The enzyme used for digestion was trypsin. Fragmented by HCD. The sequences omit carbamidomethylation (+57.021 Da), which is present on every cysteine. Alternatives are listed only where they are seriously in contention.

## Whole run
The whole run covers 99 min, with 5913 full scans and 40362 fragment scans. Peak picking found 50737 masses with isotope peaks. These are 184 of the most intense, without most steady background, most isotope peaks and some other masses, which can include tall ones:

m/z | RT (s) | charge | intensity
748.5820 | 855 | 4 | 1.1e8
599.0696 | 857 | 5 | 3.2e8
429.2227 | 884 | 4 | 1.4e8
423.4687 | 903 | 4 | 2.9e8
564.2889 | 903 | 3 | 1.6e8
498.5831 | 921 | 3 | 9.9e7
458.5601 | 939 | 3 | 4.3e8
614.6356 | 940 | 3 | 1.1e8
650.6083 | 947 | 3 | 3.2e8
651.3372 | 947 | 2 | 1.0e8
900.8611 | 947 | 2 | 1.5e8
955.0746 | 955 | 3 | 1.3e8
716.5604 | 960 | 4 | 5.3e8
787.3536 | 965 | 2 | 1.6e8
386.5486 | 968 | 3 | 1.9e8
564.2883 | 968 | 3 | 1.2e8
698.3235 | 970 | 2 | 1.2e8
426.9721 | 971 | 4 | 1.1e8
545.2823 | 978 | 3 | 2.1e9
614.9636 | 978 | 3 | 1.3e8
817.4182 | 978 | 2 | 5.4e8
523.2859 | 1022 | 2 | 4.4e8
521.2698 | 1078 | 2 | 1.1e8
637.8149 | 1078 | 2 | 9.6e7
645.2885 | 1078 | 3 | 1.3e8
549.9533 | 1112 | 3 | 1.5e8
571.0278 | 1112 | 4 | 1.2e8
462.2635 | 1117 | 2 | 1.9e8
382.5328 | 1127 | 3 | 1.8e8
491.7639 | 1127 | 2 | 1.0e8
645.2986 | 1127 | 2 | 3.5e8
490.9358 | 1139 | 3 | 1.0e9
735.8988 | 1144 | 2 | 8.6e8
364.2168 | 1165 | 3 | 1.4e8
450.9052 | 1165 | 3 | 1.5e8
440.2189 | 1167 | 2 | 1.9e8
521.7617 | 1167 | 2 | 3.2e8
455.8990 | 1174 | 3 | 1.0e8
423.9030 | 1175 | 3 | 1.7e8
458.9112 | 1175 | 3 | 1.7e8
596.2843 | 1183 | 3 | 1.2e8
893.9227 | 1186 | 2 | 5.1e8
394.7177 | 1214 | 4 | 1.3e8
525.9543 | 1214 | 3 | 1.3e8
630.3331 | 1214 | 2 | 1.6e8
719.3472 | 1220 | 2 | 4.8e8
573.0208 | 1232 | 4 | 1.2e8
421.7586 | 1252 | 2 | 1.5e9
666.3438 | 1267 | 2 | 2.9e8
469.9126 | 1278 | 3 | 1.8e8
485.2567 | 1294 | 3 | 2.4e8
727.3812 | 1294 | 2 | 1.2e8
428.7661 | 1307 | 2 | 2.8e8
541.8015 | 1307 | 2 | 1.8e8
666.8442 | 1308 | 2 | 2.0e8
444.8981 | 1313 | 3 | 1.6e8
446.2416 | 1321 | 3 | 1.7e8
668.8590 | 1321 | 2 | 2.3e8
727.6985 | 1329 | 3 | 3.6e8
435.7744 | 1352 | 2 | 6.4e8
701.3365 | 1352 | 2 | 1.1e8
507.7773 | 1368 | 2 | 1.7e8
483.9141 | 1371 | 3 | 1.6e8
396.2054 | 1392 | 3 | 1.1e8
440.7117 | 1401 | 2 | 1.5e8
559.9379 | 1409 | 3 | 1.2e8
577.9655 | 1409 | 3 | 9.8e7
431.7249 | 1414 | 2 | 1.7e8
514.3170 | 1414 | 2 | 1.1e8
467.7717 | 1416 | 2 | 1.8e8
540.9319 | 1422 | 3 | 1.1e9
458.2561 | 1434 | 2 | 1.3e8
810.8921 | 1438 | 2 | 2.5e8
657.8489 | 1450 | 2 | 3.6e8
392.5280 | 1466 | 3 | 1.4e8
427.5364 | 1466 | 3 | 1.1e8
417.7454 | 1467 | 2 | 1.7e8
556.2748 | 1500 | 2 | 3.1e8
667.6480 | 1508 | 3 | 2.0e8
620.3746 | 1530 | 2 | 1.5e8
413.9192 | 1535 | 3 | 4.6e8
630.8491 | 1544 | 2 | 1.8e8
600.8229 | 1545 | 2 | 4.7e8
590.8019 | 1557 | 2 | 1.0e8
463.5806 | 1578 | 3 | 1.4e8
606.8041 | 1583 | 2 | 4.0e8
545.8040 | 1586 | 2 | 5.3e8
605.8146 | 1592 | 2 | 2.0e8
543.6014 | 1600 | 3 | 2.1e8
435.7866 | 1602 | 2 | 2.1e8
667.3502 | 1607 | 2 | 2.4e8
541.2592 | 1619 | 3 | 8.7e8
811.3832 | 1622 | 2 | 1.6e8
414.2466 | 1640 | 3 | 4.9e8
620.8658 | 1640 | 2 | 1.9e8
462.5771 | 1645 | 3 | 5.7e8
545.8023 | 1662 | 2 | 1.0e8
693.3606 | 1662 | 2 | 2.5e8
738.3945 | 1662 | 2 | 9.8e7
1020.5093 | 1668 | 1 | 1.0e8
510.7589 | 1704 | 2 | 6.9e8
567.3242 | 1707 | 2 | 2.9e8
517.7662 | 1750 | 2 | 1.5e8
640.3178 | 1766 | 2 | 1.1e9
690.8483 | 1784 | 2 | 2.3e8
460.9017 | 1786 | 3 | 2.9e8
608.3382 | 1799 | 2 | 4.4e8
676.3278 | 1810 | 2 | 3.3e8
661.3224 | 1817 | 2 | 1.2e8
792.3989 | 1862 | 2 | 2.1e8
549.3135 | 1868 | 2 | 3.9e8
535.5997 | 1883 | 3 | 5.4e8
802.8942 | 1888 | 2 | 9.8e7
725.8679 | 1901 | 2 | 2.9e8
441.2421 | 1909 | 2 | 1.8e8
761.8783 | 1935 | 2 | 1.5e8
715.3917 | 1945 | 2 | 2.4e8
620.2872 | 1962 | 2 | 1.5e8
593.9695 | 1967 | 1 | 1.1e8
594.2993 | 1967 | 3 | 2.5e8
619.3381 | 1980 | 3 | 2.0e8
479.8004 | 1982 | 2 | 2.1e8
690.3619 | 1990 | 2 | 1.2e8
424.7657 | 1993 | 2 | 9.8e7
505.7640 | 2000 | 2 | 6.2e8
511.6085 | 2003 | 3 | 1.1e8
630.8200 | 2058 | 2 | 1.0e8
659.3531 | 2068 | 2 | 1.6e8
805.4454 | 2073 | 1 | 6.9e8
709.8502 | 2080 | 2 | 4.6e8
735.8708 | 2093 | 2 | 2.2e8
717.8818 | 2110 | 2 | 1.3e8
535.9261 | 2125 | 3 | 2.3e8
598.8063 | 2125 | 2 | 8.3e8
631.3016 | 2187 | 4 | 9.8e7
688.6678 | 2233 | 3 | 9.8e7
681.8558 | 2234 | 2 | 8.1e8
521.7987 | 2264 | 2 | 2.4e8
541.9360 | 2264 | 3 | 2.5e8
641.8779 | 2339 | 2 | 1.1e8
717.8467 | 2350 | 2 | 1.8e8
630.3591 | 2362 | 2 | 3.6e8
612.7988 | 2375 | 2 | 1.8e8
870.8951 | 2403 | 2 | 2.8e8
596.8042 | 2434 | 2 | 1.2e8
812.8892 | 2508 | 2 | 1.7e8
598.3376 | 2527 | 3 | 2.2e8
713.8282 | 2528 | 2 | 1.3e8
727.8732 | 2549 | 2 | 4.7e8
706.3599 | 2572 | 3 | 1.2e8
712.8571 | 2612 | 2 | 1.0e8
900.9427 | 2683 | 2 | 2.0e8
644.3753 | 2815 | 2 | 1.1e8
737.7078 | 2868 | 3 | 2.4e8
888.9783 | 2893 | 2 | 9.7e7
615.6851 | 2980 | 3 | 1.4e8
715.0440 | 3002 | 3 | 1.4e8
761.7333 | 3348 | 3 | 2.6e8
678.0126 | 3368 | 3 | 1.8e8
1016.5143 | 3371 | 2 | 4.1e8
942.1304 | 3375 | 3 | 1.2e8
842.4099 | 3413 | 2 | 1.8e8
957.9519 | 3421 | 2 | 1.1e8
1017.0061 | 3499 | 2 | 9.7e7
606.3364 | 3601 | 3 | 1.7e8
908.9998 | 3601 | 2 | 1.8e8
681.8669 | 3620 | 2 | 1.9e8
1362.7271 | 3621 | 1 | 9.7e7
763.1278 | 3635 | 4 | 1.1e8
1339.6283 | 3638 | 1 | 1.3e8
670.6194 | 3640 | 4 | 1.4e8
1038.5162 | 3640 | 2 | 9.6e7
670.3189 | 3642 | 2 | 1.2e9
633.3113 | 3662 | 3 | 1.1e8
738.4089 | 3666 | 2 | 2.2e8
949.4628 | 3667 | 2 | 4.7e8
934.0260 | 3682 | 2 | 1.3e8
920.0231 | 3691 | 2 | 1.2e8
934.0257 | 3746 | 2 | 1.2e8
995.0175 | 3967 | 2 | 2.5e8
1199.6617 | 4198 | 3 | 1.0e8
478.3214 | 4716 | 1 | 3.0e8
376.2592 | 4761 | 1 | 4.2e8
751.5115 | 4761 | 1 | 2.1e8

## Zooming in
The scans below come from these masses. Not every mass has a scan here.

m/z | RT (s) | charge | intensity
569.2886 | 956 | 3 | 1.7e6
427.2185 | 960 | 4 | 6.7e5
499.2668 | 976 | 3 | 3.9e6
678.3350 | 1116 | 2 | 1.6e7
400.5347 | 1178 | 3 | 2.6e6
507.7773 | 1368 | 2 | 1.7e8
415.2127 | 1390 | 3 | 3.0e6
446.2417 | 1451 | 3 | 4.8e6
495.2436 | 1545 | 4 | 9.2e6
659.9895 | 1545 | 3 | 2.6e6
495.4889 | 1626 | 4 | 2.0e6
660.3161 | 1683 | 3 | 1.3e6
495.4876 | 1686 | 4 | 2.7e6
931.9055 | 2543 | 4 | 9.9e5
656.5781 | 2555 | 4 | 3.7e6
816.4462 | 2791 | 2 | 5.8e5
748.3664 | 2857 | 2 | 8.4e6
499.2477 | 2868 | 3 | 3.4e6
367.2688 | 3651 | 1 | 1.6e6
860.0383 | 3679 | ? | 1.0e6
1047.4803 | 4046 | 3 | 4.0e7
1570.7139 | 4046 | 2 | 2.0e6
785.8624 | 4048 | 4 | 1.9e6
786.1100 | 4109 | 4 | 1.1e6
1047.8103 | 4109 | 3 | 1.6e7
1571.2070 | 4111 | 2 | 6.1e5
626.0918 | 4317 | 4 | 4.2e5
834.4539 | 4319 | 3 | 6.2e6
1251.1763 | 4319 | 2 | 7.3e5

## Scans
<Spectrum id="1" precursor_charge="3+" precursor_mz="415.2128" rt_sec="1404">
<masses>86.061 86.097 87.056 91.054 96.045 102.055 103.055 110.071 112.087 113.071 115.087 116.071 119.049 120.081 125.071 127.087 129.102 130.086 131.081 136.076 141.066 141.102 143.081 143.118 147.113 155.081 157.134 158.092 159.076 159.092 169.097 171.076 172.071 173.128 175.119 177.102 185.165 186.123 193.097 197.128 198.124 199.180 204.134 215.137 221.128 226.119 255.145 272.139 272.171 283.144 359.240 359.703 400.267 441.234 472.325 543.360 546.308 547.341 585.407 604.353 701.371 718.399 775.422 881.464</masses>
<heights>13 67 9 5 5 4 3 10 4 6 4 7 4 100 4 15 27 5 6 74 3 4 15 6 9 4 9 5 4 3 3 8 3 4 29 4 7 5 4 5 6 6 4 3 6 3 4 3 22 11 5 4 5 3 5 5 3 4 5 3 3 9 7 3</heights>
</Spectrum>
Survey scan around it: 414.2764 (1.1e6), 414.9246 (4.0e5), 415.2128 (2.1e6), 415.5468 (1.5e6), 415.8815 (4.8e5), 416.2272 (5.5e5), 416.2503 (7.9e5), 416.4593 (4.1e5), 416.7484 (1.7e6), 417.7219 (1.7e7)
Explained peaks: -
Assignment: none found

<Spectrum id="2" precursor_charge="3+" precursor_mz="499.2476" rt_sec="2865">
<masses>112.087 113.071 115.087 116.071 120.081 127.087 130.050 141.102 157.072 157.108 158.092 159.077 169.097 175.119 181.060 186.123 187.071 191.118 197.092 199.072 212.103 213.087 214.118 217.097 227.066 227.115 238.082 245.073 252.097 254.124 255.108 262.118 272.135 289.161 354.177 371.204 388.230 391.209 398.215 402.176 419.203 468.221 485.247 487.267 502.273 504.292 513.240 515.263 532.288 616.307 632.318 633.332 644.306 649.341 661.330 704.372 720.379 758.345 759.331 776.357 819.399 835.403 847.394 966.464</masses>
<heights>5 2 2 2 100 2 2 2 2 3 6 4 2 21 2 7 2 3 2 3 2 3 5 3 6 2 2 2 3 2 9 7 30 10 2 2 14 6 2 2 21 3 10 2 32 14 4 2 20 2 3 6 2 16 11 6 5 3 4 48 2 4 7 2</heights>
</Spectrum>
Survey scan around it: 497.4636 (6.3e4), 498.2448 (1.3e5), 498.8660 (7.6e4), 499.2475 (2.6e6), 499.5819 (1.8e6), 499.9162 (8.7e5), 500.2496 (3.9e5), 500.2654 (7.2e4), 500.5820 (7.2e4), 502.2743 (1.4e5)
Explained peaks: 175.119 y1 +R | 289.161 y2 +N | 388.230 y3 +V | 502.273 y4 +N | 649.341 y5 +F | 720.379 y6 +A | 835.403 y7 +D | 272.135 b2 +RD | 419.203 b3 +F | 532.288 b4 +L | 661.330 b5 +E | 776.357 b6 +D | 847.394 b7 +A | 157.108 y1-H2O | 158.092 y1-NH3 | 371.204 y3-NH3 | 485.247 y4-NH3 | 632.318 y5-NH3 | 254.124 b2-H2O | 255.108 b2-NH3 | 402.176 b3-NH3 | 515.263 b4-NH3 | 644.306 b5-NH3 | 758.345 b6-H2O | 759.331 b6-NH3 | 391.209 a3 | 504.292 a4 | 633.332 a5 | 819.399 a7 | 159.077 internal DA-CO | 186.123 internal NV-CO | 187.071 internal DA | 214.118 internal NV | 262.118 internal FN | 112.087 imm R-NH3 | 120.081 imm F
Assignment: RDFLEDAFNVNR - high

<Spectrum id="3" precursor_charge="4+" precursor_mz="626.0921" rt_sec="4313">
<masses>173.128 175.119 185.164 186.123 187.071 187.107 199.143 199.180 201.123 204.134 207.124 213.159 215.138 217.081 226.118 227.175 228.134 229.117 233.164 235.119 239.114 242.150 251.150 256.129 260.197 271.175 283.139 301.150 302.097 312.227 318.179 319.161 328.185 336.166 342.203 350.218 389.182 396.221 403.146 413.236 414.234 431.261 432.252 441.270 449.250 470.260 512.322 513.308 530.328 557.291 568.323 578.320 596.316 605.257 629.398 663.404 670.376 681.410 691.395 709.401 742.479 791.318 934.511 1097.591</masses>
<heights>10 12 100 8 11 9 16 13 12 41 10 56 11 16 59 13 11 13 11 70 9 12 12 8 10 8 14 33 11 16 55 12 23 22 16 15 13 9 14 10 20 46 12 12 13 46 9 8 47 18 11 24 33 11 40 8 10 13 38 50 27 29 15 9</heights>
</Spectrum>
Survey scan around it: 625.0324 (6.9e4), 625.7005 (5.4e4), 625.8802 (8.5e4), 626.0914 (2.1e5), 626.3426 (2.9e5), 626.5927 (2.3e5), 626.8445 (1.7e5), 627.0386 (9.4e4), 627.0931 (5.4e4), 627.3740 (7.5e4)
Explained peaks: 204.134 y2 +GK | 318.179 y3 +N | 431.261 y4 +L | 530.328 y5 +V | 629.398 y6 +V | 742.479 y7 +L | 235.119 b2 +PH | 336.166 b3 +T | 449.250 b4 +L | 596.316 b5 +F | 709.401 b6 +L | 934.511 b8 +PQ | 186.123 y2-H2O | 187.107 y2-NH3 | 301.150 y3-NH3 | 414.234 y4-NH3 | 513.308 y5-NH3 | 691.395 b6-H2O | 207.124 a2 | 568.323 a5 | 681.410 a6 | 185.164 internal LV-CO | 187.071 internal DA | 199.143 internal VV | 199.180 internal IL-CO | 213.159 internal LV | 215.138 internal TL | 217.081 internal TD | 226.118 internal PQ | 227.175 internal IL | 228.134 internal LN | 239.114 internal HT | 302.097 internal DAD | 312.227 internal LVV | 389.182 internal PQY | 403.146 internal TDAD | 605.257 internal PQYTD
Assignment: PHTLFLPQYTDADFILVVLNGK - high

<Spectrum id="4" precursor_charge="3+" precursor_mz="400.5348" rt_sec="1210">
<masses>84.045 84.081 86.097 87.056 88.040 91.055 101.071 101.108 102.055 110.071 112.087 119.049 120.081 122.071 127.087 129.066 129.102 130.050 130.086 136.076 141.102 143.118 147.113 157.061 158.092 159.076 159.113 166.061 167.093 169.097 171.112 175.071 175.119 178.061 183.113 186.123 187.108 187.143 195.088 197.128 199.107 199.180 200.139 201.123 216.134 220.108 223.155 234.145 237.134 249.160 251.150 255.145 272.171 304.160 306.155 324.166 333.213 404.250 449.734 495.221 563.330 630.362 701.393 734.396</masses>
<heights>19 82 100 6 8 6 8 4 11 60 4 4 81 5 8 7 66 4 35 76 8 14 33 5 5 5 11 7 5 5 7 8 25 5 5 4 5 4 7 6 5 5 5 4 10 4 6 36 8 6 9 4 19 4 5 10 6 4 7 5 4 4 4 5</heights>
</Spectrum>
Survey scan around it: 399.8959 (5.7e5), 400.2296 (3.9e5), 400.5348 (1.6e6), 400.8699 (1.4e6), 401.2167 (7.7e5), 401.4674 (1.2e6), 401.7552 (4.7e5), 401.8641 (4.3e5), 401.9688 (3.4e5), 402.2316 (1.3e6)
Explained peaks: 147.113 y1 +K | 234.145 y2 +S | 333.213 y3 +V | 404.250 y4 +A | 449.734 y8(2+) | 129.102 y1-H2O | 130.086 y1-NH3 | 216.134 y2-H2O | 88.040 a1 | 175.071 a2 | 306.155 internal SVH-H2O | 324.166 internal SVH | 495.221 internal HLED | 84.045 imm E-H2O | 84.081 imm K-NH3 | 86.097 imm L/I | 101.108 imm K | 102.055 imm E | 110.071 imm H
Assignment: N(+0.98)SVHLEDAVSK - fairly high

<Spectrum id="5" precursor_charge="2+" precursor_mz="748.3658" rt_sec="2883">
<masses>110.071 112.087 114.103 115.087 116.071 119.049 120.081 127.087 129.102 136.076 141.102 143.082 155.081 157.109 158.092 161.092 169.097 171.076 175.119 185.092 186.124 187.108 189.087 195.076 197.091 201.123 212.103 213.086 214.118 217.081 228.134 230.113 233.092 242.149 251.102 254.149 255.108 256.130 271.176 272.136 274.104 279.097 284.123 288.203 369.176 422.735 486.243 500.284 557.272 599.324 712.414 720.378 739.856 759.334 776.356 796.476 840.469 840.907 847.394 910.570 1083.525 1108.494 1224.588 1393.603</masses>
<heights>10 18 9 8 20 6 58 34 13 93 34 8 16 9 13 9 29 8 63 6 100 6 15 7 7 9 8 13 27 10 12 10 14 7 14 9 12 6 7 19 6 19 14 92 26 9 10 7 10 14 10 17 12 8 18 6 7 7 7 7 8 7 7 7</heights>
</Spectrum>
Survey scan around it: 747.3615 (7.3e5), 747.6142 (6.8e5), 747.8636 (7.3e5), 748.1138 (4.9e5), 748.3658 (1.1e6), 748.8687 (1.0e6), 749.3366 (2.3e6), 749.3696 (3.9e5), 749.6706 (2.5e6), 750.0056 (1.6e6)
Same neutral mass as scan 2, in a different charge state and at about the same time. Shared peaks include scan 2's b2, b6, b7, y1 and y6.
Explained peaks: 175.119 y1 +R | 720.378 y6 | 272.136 b2 +RD | 776.356 b6 | 847.394 b7 +A | 157.109 y1-H2O | 158.092 y1-NH3 | 255.108 b2-NH3 | 759.334 b6-NH3 | 739.856 prec-NH3(2+) | 112.087 imm R-NH3 | 120.081 imm F
Assignment: RDFLEDAFNVNR - fairly high

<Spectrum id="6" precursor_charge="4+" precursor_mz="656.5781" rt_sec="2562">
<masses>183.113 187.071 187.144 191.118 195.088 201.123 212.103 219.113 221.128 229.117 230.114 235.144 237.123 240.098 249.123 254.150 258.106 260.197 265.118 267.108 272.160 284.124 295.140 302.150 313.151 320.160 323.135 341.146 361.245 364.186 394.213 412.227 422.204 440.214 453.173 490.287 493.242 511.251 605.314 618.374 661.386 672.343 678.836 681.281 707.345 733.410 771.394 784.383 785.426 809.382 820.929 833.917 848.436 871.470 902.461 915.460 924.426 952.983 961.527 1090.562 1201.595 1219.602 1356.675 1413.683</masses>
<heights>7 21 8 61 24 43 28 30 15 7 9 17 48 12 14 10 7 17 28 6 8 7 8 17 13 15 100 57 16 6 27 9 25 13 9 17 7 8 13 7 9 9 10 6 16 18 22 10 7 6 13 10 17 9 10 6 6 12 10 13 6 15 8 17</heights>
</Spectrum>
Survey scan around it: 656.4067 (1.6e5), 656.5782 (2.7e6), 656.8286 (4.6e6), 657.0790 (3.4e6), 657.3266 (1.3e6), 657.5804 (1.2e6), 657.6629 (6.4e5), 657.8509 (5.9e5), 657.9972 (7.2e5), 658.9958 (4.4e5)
Explained peaks: -
Assignment: no peptide assigned

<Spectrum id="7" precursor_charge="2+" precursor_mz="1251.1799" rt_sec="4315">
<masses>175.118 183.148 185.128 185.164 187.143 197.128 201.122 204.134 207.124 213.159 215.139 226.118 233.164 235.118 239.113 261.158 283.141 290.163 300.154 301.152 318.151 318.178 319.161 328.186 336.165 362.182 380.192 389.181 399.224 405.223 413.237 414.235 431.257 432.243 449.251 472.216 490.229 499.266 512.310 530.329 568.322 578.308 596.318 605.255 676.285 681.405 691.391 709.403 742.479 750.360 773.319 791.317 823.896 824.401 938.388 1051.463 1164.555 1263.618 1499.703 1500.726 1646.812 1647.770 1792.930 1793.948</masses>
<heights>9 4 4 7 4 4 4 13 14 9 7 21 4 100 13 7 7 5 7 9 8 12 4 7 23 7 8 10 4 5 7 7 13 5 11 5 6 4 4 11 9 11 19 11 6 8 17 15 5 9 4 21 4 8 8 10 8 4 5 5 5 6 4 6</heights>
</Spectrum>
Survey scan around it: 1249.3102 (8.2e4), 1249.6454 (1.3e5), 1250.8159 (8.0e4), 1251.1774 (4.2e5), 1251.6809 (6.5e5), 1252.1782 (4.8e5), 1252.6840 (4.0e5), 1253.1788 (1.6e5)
Same neutral mass as scan 3, in a different charge state and at about the same time. The peaks in common include scan 3's b4, b5, b6, y2, y3, y4, y5 and y7.
Explained peaks: 204.134 y2 +GK | 318.178 y3 +N | 431.257 y4 +L | 530.329 y5 +V | 742.479 y7 +LV | 1792.930 y16 | 235.118 b2 +PH | 336.165 b3 +T | 449.251 b4 +L | 596.318 b5 +F | 709.403 b6 +L | 1499.703 b13 | 750.360 b13(2+) | 823.896 b14(2+) +F | 301.152 y3-NH3 | 414.235 y4-NH3 | 318.151 b3-H2O | 578.308 b5-H2O | 691.391 b6-H2O | 207.124 a2 | 568.322 a5 | 681.405 a6 | 185.164 internal LV-CO | 187.143 internal TL-CO | 197.128 internal TL-H2O | 213.159 internal LV | 215.139 internal TL | 226.118 internal PQ | 233.164 internal LF-CO | 239.113 internal HT | 261.158 internal LF | 389.181 internal PQY | 490.229 internal PQYT | 499.266 internal HTLF | 605.255 internal PQYTD | 824.401 b14(2+) 13C | 1793.948 y16 13C
Assignment: PHTLFLPQYTDADFILVVLNGK - high

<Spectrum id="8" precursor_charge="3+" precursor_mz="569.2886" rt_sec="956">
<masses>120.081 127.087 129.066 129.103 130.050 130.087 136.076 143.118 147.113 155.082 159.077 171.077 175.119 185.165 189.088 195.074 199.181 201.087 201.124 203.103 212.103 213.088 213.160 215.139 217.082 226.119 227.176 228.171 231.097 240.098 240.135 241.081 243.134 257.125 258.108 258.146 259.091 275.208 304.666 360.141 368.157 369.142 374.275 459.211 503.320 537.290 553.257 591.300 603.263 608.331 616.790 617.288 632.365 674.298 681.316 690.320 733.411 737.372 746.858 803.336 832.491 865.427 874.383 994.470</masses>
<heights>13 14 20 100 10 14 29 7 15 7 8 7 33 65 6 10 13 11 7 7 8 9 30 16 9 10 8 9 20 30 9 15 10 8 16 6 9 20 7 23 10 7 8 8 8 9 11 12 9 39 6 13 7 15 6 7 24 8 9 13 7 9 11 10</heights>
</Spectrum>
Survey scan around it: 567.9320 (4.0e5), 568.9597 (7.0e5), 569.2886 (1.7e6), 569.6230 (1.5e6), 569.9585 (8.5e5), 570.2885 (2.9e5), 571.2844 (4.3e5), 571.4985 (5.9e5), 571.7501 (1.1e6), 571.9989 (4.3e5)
Explained peaks: 147.113 y1 +K | 275.208 y2 +K | 374.275 y3 +V | 503.320 y4 +E | 632.365 y5 +E | 733.411 y6 +T | 832.491 y7 +V | 258.146 b2 +KE | 603.263 b5 +SEE | 674.298 b6 +A | 803.336 b7 +E | 874.383 b8 +A | 129.103 y1-H2O | 130.087 y1-NH3 | 240.135 b2-H2O
Assignment: KESEEAEAVTEEVKK - high

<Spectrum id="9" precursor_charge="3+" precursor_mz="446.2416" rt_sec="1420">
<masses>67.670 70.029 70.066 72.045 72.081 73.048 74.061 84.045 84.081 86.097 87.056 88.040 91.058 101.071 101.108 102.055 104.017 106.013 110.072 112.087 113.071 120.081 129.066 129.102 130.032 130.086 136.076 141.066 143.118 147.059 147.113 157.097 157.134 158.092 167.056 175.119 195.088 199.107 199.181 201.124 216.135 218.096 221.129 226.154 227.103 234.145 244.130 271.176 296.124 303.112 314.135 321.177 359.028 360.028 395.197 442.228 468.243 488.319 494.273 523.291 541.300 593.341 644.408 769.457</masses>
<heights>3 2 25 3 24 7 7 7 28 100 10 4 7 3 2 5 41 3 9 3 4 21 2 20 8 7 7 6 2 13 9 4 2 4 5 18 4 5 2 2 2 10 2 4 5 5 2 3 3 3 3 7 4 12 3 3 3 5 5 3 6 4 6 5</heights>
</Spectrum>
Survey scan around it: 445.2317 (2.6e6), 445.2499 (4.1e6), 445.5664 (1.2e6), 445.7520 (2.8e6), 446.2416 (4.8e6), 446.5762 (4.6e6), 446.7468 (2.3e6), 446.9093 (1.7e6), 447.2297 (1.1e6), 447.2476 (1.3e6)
Explained peaks: 147.113 y1 +K | 74.061 y1(2+) | 234.145 y2 +S | 321.177 y3 +S | 468.243 y4 +F | 226.154 b2 +KP | 442.228 b4 +ES | 541.300 b5 +V | 129.102 y1-H2O | 130.086 y1-NH3 | 216.135 y2-H2O | 523.291 b5-H2O | 101.108 a1 | 199.107 internal PE-CO | 227.103 internal PE | 296.124 internal PES-H2O | 314.135 internal PES | 70.066 imm P | 72.081 imm V | 84.045 imm E-H2O | 84.081 imm K-NH3 | 86.097 imm L/I | 87.056 imm N | 102.055 imm E | 120.081 imm F
Assignment: KPESVLNTFSSK - high

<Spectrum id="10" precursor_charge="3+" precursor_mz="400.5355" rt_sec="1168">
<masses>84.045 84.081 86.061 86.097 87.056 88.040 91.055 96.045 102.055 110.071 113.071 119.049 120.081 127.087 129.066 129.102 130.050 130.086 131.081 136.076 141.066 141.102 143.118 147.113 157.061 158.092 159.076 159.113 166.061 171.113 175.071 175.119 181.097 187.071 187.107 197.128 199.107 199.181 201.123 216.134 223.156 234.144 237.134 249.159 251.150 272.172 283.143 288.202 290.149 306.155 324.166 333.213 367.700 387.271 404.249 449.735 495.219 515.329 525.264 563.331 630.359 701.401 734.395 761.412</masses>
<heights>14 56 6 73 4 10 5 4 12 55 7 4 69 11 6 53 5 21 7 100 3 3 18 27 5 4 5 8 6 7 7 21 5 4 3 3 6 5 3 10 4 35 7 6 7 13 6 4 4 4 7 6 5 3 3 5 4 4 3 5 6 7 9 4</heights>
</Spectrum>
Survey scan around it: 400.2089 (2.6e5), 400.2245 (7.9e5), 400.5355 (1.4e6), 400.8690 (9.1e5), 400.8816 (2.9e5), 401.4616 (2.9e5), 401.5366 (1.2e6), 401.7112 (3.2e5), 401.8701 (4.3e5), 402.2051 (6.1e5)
Same precursor as scan 4. Recurring here: that scan's y1, y2, y3, y4 and y8(2+).
Explained peaks: 147.113 y1 +K | 234.144 y2 +S | 333.213 y3 +V | 404.249 y4 +A | 449.735 y8(2+) | 129.102 y1-H2O | 130.086 y1-NH3 | 216.134 y2-H2O | 88.040 a1 | 175.071 a2 | 306.155 internal SVH-H2O | 324.166 internal SVH | 495.219 internal HLED | 84.045 imm E-H2O | 84.081 imm K-NH3 | 86.097 imm L/I | 102.055 imm E | 110.071 imm H
Assignment: N(+0.98)SVHLEDAVSK - fairly high

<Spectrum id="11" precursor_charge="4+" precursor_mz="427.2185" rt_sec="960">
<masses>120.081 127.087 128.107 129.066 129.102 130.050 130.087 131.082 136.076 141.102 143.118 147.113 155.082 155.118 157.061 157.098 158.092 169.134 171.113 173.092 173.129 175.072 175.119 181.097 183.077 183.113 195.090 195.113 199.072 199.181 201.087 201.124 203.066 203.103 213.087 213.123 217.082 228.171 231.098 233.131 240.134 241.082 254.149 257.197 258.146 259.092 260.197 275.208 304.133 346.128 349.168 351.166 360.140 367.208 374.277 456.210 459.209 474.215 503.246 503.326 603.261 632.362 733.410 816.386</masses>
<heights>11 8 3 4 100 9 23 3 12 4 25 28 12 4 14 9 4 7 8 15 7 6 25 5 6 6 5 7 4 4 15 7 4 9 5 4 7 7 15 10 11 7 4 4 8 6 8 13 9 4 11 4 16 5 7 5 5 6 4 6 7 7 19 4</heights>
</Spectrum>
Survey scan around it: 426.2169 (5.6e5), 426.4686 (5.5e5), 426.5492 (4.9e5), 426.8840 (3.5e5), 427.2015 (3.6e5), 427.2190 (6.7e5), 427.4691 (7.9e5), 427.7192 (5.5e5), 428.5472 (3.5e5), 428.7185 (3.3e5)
The same neutral mass as scan 8, at another charge and at about the same time. Shared peaks include scan 8's b2, b5, y1, y2, y3, y5 and y6.
Explained peaks: 147.113 y1 +K | 275.208 y2 +K | 374.277 y3 +V | 632.362 y5 +EE | 733.410 y6 +T | 367.208 y6(2+) | 258.146 b2 +KE | 173.092 b3(2+) +S | 474.215 b4 +E | 603.261 b5 +E | 129.102 y1-H2O | 130.087 y1-NH3 | 257.197 y2-H2O | 240.134 b2-H2O | 456.210 b4-H2O | 360.140 internal TEE | 459.209 internal VTEE
Assignment: KESEEAEAVTEEVKK - high

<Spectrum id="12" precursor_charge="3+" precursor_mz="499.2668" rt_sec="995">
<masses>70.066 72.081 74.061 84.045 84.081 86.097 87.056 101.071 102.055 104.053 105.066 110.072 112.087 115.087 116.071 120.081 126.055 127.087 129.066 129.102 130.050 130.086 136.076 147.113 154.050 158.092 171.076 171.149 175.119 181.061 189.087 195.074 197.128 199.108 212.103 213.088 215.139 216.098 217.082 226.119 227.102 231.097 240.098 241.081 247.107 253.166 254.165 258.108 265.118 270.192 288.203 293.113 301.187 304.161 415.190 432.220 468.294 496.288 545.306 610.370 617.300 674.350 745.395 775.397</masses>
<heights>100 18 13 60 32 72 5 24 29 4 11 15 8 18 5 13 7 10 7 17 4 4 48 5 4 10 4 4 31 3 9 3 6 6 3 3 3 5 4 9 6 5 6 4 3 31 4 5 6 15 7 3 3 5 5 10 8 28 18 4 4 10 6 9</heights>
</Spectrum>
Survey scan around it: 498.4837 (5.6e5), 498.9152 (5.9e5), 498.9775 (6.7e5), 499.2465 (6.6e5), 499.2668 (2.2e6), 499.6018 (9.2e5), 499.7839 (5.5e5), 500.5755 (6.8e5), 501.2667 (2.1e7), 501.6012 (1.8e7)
Explained peaks: 175.119 y1 +R | 304.161 y2 +E | 432.220 y3 +Q | 545.306 y4 +I | 674.350 y5 +E | 775.397 y6 +T | 270.192 b2 +IR | 496.288 b4 +PE | 158.092 y1-NH3 | 415.190 y3-NH3 | 253.166 b2-NH3 | 127.087 b2-NH3(2+) | 468.294 a4 | 199.108 internal PE-CO | 213.088 internal TE-H2O | 226.119 internal PQ | 227.102 internal PE | 231.097 internal TE | 240.098 internal QE-H2O | 258.108 internal QE | 70.066 imm P | 74.061 imm T | 84.045 imm E-H2O | 86.097 imm L/I | 101.071 imm Q | 102.055 imm E | 112.087 imm R-NH3
Assignment: IRPEPQTEIQER - high

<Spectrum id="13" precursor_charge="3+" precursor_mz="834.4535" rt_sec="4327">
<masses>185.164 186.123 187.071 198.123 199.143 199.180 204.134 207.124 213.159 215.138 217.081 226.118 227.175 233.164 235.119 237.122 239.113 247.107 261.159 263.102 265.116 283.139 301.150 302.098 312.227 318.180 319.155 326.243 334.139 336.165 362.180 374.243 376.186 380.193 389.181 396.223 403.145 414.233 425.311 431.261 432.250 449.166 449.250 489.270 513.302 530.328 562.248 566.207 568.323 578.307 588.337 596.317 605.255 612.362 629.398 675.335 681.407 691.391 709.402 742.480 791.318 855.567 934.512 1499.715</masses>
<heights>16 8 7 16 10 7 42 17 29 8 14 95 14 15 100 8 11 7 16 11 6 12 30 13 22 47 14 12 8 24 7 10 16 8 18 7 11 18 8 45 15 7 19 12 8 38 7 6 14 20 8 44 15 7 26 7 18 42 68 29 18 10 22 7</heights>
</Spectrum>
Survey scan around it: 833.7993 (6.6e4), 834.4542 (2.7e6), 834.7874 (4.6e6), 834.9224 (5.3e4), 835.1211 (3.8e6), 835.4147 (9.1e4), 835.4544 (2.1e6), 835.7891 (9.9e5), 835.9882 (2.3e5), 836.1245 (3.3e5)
Same neutral mass as scan 3, in a different charge state and at about the same time. The peaks in common include that scan's b6, b8, y2, y3, y4, y5, y6 and y7.
Explained peaks: 204.134 y2 +GK | 318.180 y3 +N | 431.261 y4 +L | 530.328 y5 +V | 629.398 y6 +V | 742.480 y7 +L | 855.567 y8 +I | 235.119 b2 +PH | 336.165 b3 +T | 449.250 b4 +L | 596.317 b5 +F | 709.402 b6 +L | 934.512 b8 +PQ | 1499.715 b13 | 186.123 y2-H2O | 301.150 y3-NH3 | 414.233 y4-NH3 | 513.302 y5-NH3 | 578.307 b5-H2O | 691.391 b6-H2O | 207.124 a2 | 568.323 a5 | 681.407 a6 | 185.164 internal LV-CO | 187.071 internal DA | 198.123 internal PQ-CO | 199.143 internal VV | 199.180 internal IL-CO | 213.159 internal LV | 215.138 internal TL | 217.081 internal TD | 226.118 internal PQ | 227.175 internal IL | 233.164 internal LF-CO | 237.122 internal YT-CO | 239.113 internal HT | 247.107 internal YT-H2O | 261.159 internal LF | 263.102 internal DF | 265.116 internal YT | 302.098 internal DAD | 312.227 internal LVV | 326.243 internal ILV | 334.139 internal ADF | 374.243 internal LFL | 376.186 internal DFI | 389.181 internal PQY | 403.145 internal TDAD | 425.311 internal ILVV | 449.166 internal DADF | 489.270 internal DFIL | 605.255 internal PQYTD
Assignment: PHTLFLPQYTDADFILVVLNGK - high

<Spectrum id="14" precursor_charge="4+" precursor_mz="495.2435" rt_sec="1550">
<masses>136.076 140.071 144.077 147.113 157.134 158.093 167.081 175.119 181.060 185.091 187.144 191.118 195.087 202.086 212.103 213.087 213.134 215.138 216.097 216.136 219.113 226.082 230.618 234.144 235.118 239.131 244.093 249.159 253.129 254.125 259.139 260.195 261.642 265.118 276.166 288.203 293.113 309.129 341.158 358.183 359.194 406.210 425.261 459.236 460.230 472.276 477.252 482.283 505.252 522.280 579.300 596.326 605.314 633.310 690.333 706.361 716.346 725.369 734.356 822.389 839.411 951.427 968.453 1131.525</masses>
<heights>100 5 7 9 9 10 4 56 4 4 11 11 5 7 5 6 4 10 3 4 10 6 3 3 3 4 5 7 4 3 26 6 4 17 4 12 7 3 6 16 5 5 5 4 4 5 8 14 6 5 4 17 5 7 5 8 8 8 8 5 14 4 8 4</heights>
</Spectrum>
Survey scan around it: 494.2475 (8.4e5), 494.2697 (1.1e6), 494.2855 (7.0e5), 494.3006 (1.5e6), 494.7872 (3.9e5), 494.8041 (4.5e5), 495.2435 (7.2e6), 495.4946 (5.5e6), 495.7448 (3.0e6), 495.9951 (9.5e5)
Explained peaks: 175.119 y1 +R | 288.203 y2 +I | 425.261 y3 +H | 213.134 y3(2+) | 482.283 y4 +G | 596.326 y5 +N | 725.369 y6 +E | 839.411 y7 +N | 968.453 y8 +E | 1131.525 y9 +Y | 358.183 b3 +SNR | 505.252 b4 +F | 253.129 b4(2+) | 633.310 b5 +Q | 734.356 b6 +T | 158.093 y1-NH3 | 579.300 y5-NH3 | 822.389 y7-NH3 | 951.427 y8-NH3 | 341.158 b3-NH3 | 716.346 b6-H2O | 605.314 a5 | 706.361 a6 | 187.144 internal TL-CO | 195.087 internal GH | 215.138 internal TL | 216.097 internal EN-CO | 226.082 internal EN-H2O | 244.093 internal EN | 265.118 internal YE-CO | 293.113 internal YE | 309.129 internal NGH | 136.076 imm Y
Assignment: SNRFQTLYENENGHIR - high

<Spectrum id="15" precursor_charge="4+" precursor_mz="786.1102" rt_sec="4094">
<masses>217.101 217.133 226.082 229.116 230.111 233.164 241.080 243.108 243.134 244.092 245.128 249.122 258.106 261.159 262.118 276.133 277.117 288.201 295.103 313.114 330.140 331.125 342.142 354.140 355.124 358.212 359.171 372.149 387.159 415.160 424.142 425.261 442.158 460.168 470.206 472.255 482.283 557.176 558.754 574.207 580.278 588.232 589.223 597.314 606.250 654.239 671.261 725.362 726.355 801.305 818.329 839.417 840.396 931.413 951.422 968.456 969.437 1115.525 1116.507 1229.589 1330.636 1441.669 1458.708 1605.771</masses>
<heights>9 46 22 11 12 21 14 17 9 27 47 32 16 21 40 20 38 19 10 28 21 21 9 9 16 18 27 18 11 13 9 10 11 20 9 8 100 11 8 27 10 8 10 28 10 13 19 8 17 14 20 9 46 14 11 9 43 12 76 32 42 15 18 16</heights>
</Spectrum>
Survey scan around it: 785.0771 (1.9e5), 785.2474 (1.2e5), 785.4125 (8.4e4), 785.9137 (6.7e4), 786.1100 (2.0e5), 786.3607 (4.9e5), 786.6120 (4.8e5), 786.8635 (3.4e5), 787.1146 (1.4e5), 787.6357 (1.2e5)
Explained peaks: 288.201 y2 +IR | 425.261 y3 +H | 482.283 y4 +G | 597.314 y5 +N(+0.98) | 726.355 y6 +E | 840.396 y7 +N | 969.437 y8 +E | 1116.507 y9 +F | 558.754 y9(2+) | 1229.589 y10 +L | 1330.636 y11 +T | 1458.708 y12 +Q | 1605.771 y13 +F | 331.125 b3 +SDQ | 460.168 b4 +E | 574.207 b5 +N | 671.261 b6 +P | 818.329 b7 +F | 931.413 b8 +I | 580.278 y5-NH3 | 951.422 y8-H2O | 1441.669 y12-NH3 | 313.114 b3-H2O | 442.158 b4-H2O | 557.176 b5-NH3 | 654.239 b6-NH3 | 801.305 b7-NH3 | 217.133 internal PF-CO | 230.111 internal QT | 233.164 internal FI-CO | 243.108 internal NQ | 244.092 internal DQ | 245.128 internal PF | 249.122 internal FE-CO | 258.106 internal QE | 261.159 internal FI | 276.133 internal QF | 277.117 internal FE | 330.140 internal SNQ | 354.140 internal QEN-H2O | 358.212 internal PFI | 359.171 internal NPF | 372.149 internal QEN | 472.255 internal NPFI
Assignment: SDQENPFIFESNQFQTLFENEN(+0.98)GHIR - high

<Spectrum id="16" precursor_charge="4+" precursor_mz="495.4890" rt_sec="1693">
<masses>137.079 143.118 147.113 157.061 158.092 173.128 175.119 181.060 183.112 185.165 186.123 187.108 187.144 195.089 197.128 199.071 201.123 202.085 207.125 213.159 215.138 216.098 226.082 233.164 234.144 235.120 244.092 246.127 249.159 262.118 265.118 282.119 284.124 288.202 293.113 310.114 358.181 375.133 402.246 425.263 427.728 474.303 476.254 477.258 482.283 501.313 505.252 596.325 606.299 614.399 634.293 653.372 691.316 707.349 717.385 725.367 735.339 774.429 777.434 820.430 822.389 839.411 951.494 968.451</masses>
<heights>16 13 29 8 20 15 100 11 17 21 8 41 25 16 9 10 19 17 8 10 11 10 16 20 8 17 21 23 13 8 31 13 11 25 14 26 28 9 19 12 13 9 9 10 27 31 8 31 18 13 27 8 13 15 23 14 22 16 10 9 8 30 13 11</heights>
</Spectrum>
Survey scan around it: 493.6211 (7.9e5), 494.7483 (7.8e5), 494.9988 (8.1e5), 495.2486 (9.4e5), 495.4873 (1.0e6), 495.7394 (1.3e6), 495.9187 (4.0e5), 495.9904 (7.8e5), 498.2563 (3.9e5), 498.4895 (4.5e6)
Against scan 14, this peptide measures about 0.98 Da heavier. Shared peaks include that scan's y1, y2, y3, y4, y5, y6, y7 and y8. Shifted by that mass: scan 14's b5 to 634.293, b6 to 735.339.
Explained peaks: 175.119 y1 +R | 288.202 y2 +I | 425.263 y3 +H | 482.283 y4 +G | 596.325 y5 +N | 725.367 y6 +E | 839.411 y7 +N | 968.451 y8 +E | 202.085 b2 +SN | 358.181 b3 +R | 505.252 b4 +F | 634.293 b5 +Q(+0.98) | 735.339 b6 +T | 158.092 y1-NH3 | 822.389 y7-NH3 | 477.258 a4 | 606.299 a5 | 707.349 a6
Assignment: SNRFQ(+0.98)TLYENENGHIR - fairly high or SN(+0.98)RFQTLYENENGHIR - very low

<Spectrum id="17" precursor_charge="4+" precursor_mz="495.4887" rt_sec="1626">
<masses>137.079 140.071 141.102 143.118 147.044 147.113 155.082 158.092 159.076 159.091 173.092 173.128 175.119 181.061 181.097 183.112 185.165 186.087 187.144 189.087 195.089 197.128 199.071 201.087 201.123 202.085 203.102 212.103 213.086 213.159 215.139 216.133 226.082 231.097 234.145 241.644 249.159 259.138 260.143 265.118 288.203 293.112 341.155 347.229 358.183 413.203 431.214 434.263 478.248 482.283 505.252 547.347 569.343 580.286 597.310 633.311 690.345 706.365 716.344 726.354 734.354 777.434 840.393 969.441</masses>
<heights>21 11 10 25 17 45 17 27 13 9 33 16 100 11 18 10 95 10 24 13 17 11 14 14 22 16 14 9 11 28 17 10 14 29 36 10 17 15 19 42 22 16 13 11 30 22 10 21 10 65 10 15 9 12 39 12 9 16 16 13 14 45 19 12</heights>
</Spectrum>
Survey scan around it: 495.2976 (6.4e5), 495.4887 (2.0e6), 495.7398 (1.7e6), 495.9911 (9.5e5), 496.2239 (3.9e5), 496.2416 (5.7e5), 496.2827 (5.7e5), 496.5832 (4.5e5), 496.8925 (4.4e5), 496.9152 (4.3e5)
The same precursor as scan 16. A modification may sit on another residue here, which would move the fragments between the two sites. Recurring here: that scan's b2, b3, b4, y1, y2 and y4.
Explained peaks: 175.119 y1 +R | 288.203 y2 +I | 482.283 y4 +GH | 241.644 y4(2+) | 597.310 y5 +N(+0.98) | 726.354 y6 +E | 840.393 y7 +N | 969.441 y8 +E | 202.085 b2 +SN | 358.183 b3 +R | 505.252 b4 +F | 633.311 b5 +Q | 734.354 b6 +T | 158.092 y1-NH3 | 580.286 y5-NH3 | 341.155 b3-NH3 | 716.344 b6-H2O | 706.365 a6
Assignment: SNRFQTLYENEN(+0.98)GHIR - high

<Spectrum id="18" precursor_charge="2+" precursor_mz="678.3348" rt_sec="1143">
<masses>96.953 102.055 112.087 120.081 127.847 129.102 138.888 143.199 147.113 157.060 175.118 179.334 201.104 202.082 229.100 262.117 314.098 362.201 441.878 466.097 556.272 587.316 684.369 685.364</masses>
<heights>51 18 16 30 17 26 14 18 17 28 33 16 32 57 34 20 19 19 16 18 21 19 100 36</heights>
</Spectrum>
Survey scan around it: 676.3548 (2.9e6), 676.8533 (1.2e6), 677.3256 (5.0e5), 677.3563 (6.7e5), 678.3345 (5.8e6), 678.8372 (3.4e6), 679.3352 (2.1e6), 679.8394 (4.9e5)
Explained peaks: 147.113 y1 +K | 362.201 y3 +SQ | 587.316 y5 +PQ | 684.369 y6 +P | 202.082 b2 +SN | 129.102 y1-H2O | 314.098 b3-NH3 | 102.055 imm E
Assignment: SNEPMLPPQSQK - fairly high

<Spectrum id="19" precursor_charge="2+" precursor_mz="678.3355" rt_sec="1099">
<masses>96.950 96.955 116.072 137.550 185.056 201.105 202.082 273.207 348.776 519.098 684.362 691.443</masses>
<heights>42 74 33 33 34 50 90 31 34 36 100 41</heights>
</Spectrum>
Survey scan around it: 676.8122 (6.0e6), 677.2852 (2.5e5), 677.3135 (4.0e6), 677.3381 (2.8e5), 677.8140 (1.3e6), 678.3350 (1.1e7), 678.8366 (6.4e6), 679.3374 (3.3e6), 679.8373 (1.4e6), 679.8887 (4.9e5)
Explained peaks: 684.362 y6 | 202.082 b2 +SN | 185.056 b2-NH3
Assignment: SNEPMLPPQSQK - low

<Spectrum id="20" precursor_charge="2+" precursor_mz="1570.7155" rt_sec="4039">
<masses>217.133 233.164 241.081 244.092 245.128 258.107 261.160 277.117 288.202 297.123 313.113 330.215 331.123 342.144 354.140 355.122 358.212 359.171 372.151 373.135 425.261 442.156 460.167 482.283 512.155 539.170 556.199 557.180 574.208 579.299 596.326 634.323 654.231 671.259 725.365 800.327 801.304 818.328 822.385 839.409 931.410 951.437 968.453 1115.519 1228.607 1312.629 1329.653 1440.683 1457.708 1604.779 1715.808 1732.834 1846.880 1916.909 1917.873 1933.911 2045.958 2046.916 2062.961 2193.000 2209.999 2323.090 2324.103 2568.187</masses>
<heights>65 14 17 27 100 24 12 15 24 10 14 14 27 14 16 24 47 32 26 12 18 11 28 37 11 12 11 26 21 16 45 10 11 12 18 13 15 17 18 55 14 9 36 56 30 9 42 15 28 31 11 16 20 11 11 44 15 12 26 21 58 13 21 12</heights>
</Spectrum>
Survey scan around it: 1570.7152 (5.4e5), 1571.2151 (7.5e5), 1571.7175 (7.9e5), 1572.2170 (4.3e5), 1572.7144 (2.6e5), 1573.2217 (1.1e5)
Relative to scan 15, this peptide measures about 1.00 Da lighter. Recurring here: that scan's b4, b5, b6, b7, b8, y2, y3 and y4. Shifted by that mass: that scan's y5 to 596.326, y6 to 725.365, y7 to 839.409, y8 to 968.453, y9 to 1115.519.
Explained peaks: 288.202 y2 +IR | 425.261 y3 +H | 482.283 y4 +G | 596.326 y5 +N | 725.365 y6 +E | 839.409 y7 +N | 968.453 y8 +E | 1115.519 y9 +F | 1228.607 y10 +L | 1329.653 y11 +T | 1457.708 y12 +Q | 1604.779 y13 +F | 1732.834 y14 +Q | 1846.880 y15 +N | 1933.911 y16 +S | 2062.961 y17 +E | 2209.999 y18 +F | 2323.090 y19 +I | 331.123 b3 +SDQ | 460.167 b4 +E | 574.208 b5 +N | 671.259 b6 +P | 818.328 b7 +F | 931.410 b8 +I | 579.299 y5-NH3 | 822.385 y7-NH3 | 1312.629 y11-NH3 | 1440.683 y12-NH3 | 1715.808 y14-NH3 | 2193.000 y18-NH3 | 313.113 b3-H2O | 442.156 b4-H2O | 556.199 b5-H2O | 557.180 b5-NH3 | 654.231 b6-NH3 | 800.327 b7-H2O | 801.304 b7-NH3 | 217.133 internal PF-CO | 233.164 internal FI-CO | 244.092 internal DQ | 245.128 internal PF | 258.107 internal QE | 261.160 internal FI | 277.117 internal FE | 354.140 internal QEN-H2O | 355.122 internal DQE-H2O | 358.212 internal PFI | 359.171 internal NPF | 372.151 internal QEN | 373.135 internal DQE | 634.323 internal PFIFE | 2324.103 y19 13C
Assignment: SDQENPFIFESNQFQTLFENENGHIR - high

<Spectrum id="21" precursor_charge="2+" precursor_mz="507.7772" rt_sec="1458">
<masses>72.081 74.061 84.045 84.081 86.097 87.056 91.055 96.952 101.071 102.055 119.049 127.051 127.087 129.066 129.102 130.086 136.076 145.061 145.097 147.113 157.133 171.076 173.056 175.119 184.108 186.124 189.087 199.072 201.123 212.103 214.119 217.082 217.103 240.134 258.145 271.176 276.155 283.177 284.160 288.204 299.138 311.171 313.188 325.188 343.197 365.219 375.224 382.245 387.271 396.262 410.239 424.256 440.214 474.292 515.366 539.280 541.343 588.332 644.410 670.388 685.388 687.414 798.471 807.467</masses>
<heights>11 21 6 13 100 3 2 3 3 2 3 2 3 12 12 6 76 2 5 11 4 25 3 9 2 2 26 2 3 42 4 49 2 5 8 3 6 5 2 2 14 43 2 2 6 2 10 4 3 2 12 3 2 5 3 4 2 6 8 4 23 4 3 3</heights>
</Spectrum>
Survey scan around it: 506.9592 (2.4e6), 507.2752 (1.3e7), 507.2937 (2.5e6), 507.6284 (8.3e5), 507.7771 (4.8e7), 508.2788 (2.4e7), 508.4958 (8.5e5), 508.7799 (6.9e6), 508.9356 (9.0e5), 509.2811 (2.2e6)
Explained peaks: 147.113 y1 +K | 276.155 y2 +E | 375.224 y3 +V | 474.292 y4 +V | 588.332 y5 +N | 685.388 y6 +P | 343.197 y6(2+) | 798.471 y7 +L | 217.082 b2 +TD | 129.102 y1-H2O | 130.086 y1-NH3 | 258.145 y2-H2O | 199.072 b2-H2O | 74.061 a1 | 189.087 a2 | 184.108 internal PN-CO | 186.124 internal NV-CO | 212.103 internal PN | 214.119 internal NV | 311.171 internal PNV | 313.188 internal NVV | 325.188 internal LPN | 410.239 internal PNVV | 424.256 internal LPNV | 440.214 internal DLPN | 539.280 internal PNVVE | 72.081 imm V | 84.045 imm E-H2O | 84.081 imm K-NH3 | 86.097 imm L/I | 87.056 imm N | 102.055 imm E
Assignment: TDLPNVVEK - high

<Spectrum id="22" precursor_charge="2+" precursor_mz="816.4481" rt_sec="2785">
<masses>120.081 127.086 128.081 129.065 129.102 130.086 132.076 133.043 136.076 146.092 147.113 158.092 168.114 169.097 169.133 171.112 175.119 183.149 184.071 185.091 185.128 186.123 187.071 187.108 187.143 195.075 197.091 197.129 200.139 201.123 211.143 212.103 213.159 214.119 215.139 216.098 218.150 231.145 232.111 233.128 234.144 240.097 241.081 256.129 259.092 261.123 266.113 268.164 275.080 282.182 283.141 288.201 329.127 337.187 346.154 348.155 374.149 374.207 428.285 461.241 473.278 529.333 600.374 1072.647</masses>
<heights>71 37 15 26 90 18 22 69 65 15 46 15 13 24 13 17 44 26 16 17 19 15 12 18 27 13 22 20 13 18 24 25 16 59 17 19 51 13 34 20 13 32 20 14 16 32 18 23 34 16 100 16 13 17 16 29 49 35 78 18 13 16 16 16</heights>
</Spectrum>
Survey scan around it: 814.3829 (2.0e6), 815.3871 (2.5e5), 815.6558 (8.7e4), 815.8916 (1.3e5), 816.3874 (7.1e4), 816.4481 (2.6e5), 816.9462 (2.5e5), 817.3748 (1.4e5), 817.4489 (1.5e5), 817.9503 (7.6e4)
Explained peaks: 147.113 y1 +K | 218.150 y2 +A | 428.285 y4 +PL | 529.333 y5 +T | 600.374 y6 +A | 1072.647 y10 | 214.119 b2 +VN | 374.149 b3 +C | 129.102 y1-H2O | 130.086 y1-NH3 | 200.139 y2-H2O | 201.123 y2-NH3 | 197.091 b2-NH3 | 186.123 a2 | 346.154 a3 | 282.182 internal PLA | 348.155 internal SPY | 374.207 internal PYL | 461.241 internal SPYL | 473.278 internal PYLV | 133.043 imm C(cam) | 136.076 imm Y
Assignment: VNCVSPYLVATPLAK - high

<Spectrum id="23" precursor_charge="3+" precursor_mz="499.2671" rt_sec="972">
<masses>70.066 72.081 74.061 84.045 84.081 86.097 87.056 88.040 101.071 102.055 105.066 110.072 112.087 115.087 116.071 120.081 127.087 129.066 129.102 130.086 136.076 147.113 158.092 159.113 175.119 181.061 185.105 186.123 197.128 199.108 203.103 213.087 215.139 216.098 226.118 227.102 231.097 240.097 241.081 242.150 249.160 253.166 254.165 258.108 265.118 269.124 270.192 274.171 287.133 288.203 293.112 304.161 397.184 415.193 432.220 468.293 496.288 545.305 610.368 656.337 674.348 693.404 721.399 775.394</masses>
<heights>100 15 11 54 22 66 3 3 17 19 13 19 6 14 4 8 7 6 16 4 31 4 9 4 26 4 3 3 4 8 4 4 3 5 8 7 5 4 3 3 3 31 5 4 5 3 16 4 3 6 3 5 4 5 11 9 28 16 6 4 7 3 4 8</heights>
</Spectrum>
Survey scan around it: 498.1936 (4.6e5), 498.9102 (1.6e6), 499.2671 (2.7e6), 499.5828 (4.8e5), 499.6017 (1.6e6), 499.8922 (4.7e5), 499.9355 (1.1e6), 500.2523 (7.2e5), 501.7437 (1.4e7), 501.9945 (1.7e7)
Same precursor as scan 12 and at about the same time. The peaks in common include scan 12's b2, b4, y1, y2, y3, y4, y5 and y6.
Explained peaks: 175.119 y1 +R | 304.161 y2 +E | 432.220 y3 +Q | 545.305 y4 +I | 674.348 y5 +E | 775.394 y6 +T | 270.192 b2 +IR | 496.288 b4 +PE | 721.399 b6 +PQ | 158.092 y1-NH3 | 287.133 y2-NH3 | 415.193 y3-NH3 | 656.337 y5-H2O | 253.166 b2-NH3 | 127.087 b2-NH3(2+) | 468.293 a4 | 693.404 a6 | 199.108 internal PE-CO | 203.103 internal TE-CO | 213.087 internal TE-H2O | 226.118 internal PQ | 227.102 internal PE | 231.097 internal TE | 240.097 internal QE-H2O | 242.150 internal IQ | 258.108 internal QE | 70.066 imm P | 74.061 imm T | 84.045 imm E-H2O | 86.097 imm L/I | 101.071 imm Q | 102.055 imm E | 112.087 imm R-NH3
Assignment: IRPEPQTEIQER - high

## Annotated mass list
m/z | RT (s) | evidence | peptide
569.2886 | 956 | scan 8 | KESEEAEAVTEEVKK
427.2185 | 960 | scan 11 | KESEEAEAVTEEVKK
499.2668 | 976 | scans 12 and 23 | IRPEPQTEIQER
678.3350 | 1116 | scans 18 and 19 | SNEPMLPPQSQK
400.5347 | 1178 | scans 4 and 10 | N(+0.98)SVHLEDAVSK
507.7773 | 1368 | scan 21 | TDLPNVVEK
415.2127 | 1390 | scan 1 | unassigned
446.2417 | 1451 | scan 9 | KPESVLNTFSSK
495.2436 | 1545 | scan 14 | SNRFQTLYENENGHIR
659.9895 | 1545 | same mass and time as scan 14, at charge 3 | SNRFQTLYENENGHIR
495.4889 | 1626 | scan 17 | SNRFQTLYENEN(+0.98)GHIR
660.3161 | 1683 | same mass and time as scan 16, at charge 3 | SNRFQ(+0.98)TLYENENGHIR (site uncertain)
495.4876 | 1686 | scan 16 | SNRFQ(+0.98)TLYENENGHIR (site uncertain)
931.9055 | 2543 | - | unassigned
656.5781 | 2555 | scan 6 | unassigned
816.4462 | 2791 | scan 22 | VNCVSPYLVATPLAK
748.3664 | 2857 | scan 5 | RDFLEDAFNVNR
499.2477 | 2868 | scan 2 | RDFLEDAFNVNR
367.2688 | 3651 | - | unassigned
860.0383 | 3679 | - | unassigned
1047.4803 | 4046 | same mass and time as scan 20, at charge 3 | SDQENPFIFESNQFQTLFENENGHIR
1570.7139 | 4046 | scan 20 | SDQENPFIFESNQFQTLFENENGHIR
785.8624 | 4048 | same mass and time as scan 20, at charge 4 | SDQENPFIFESNQFQTLFENENGHIR
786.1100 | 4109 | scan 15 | SDQENPFIFESNQFQTLFENEN(+0.98)GHIR
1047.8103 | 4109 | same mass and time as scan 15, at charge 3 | SDQENPFIFESNQFQTLFENEN(+0.98)GHIR
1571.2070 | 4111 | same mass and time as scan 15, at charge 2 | SDQENPFIFESNQFQTLFENEN(+0.98)GHIR
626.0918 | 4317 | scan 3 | PHTLFLPQYTDADFILVVLNGK
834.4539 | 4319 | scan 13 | PHTLFLPQYTDADFILVVLNGK
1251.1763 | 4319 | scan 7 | PHTLFLPQYTDADFILVVLNGK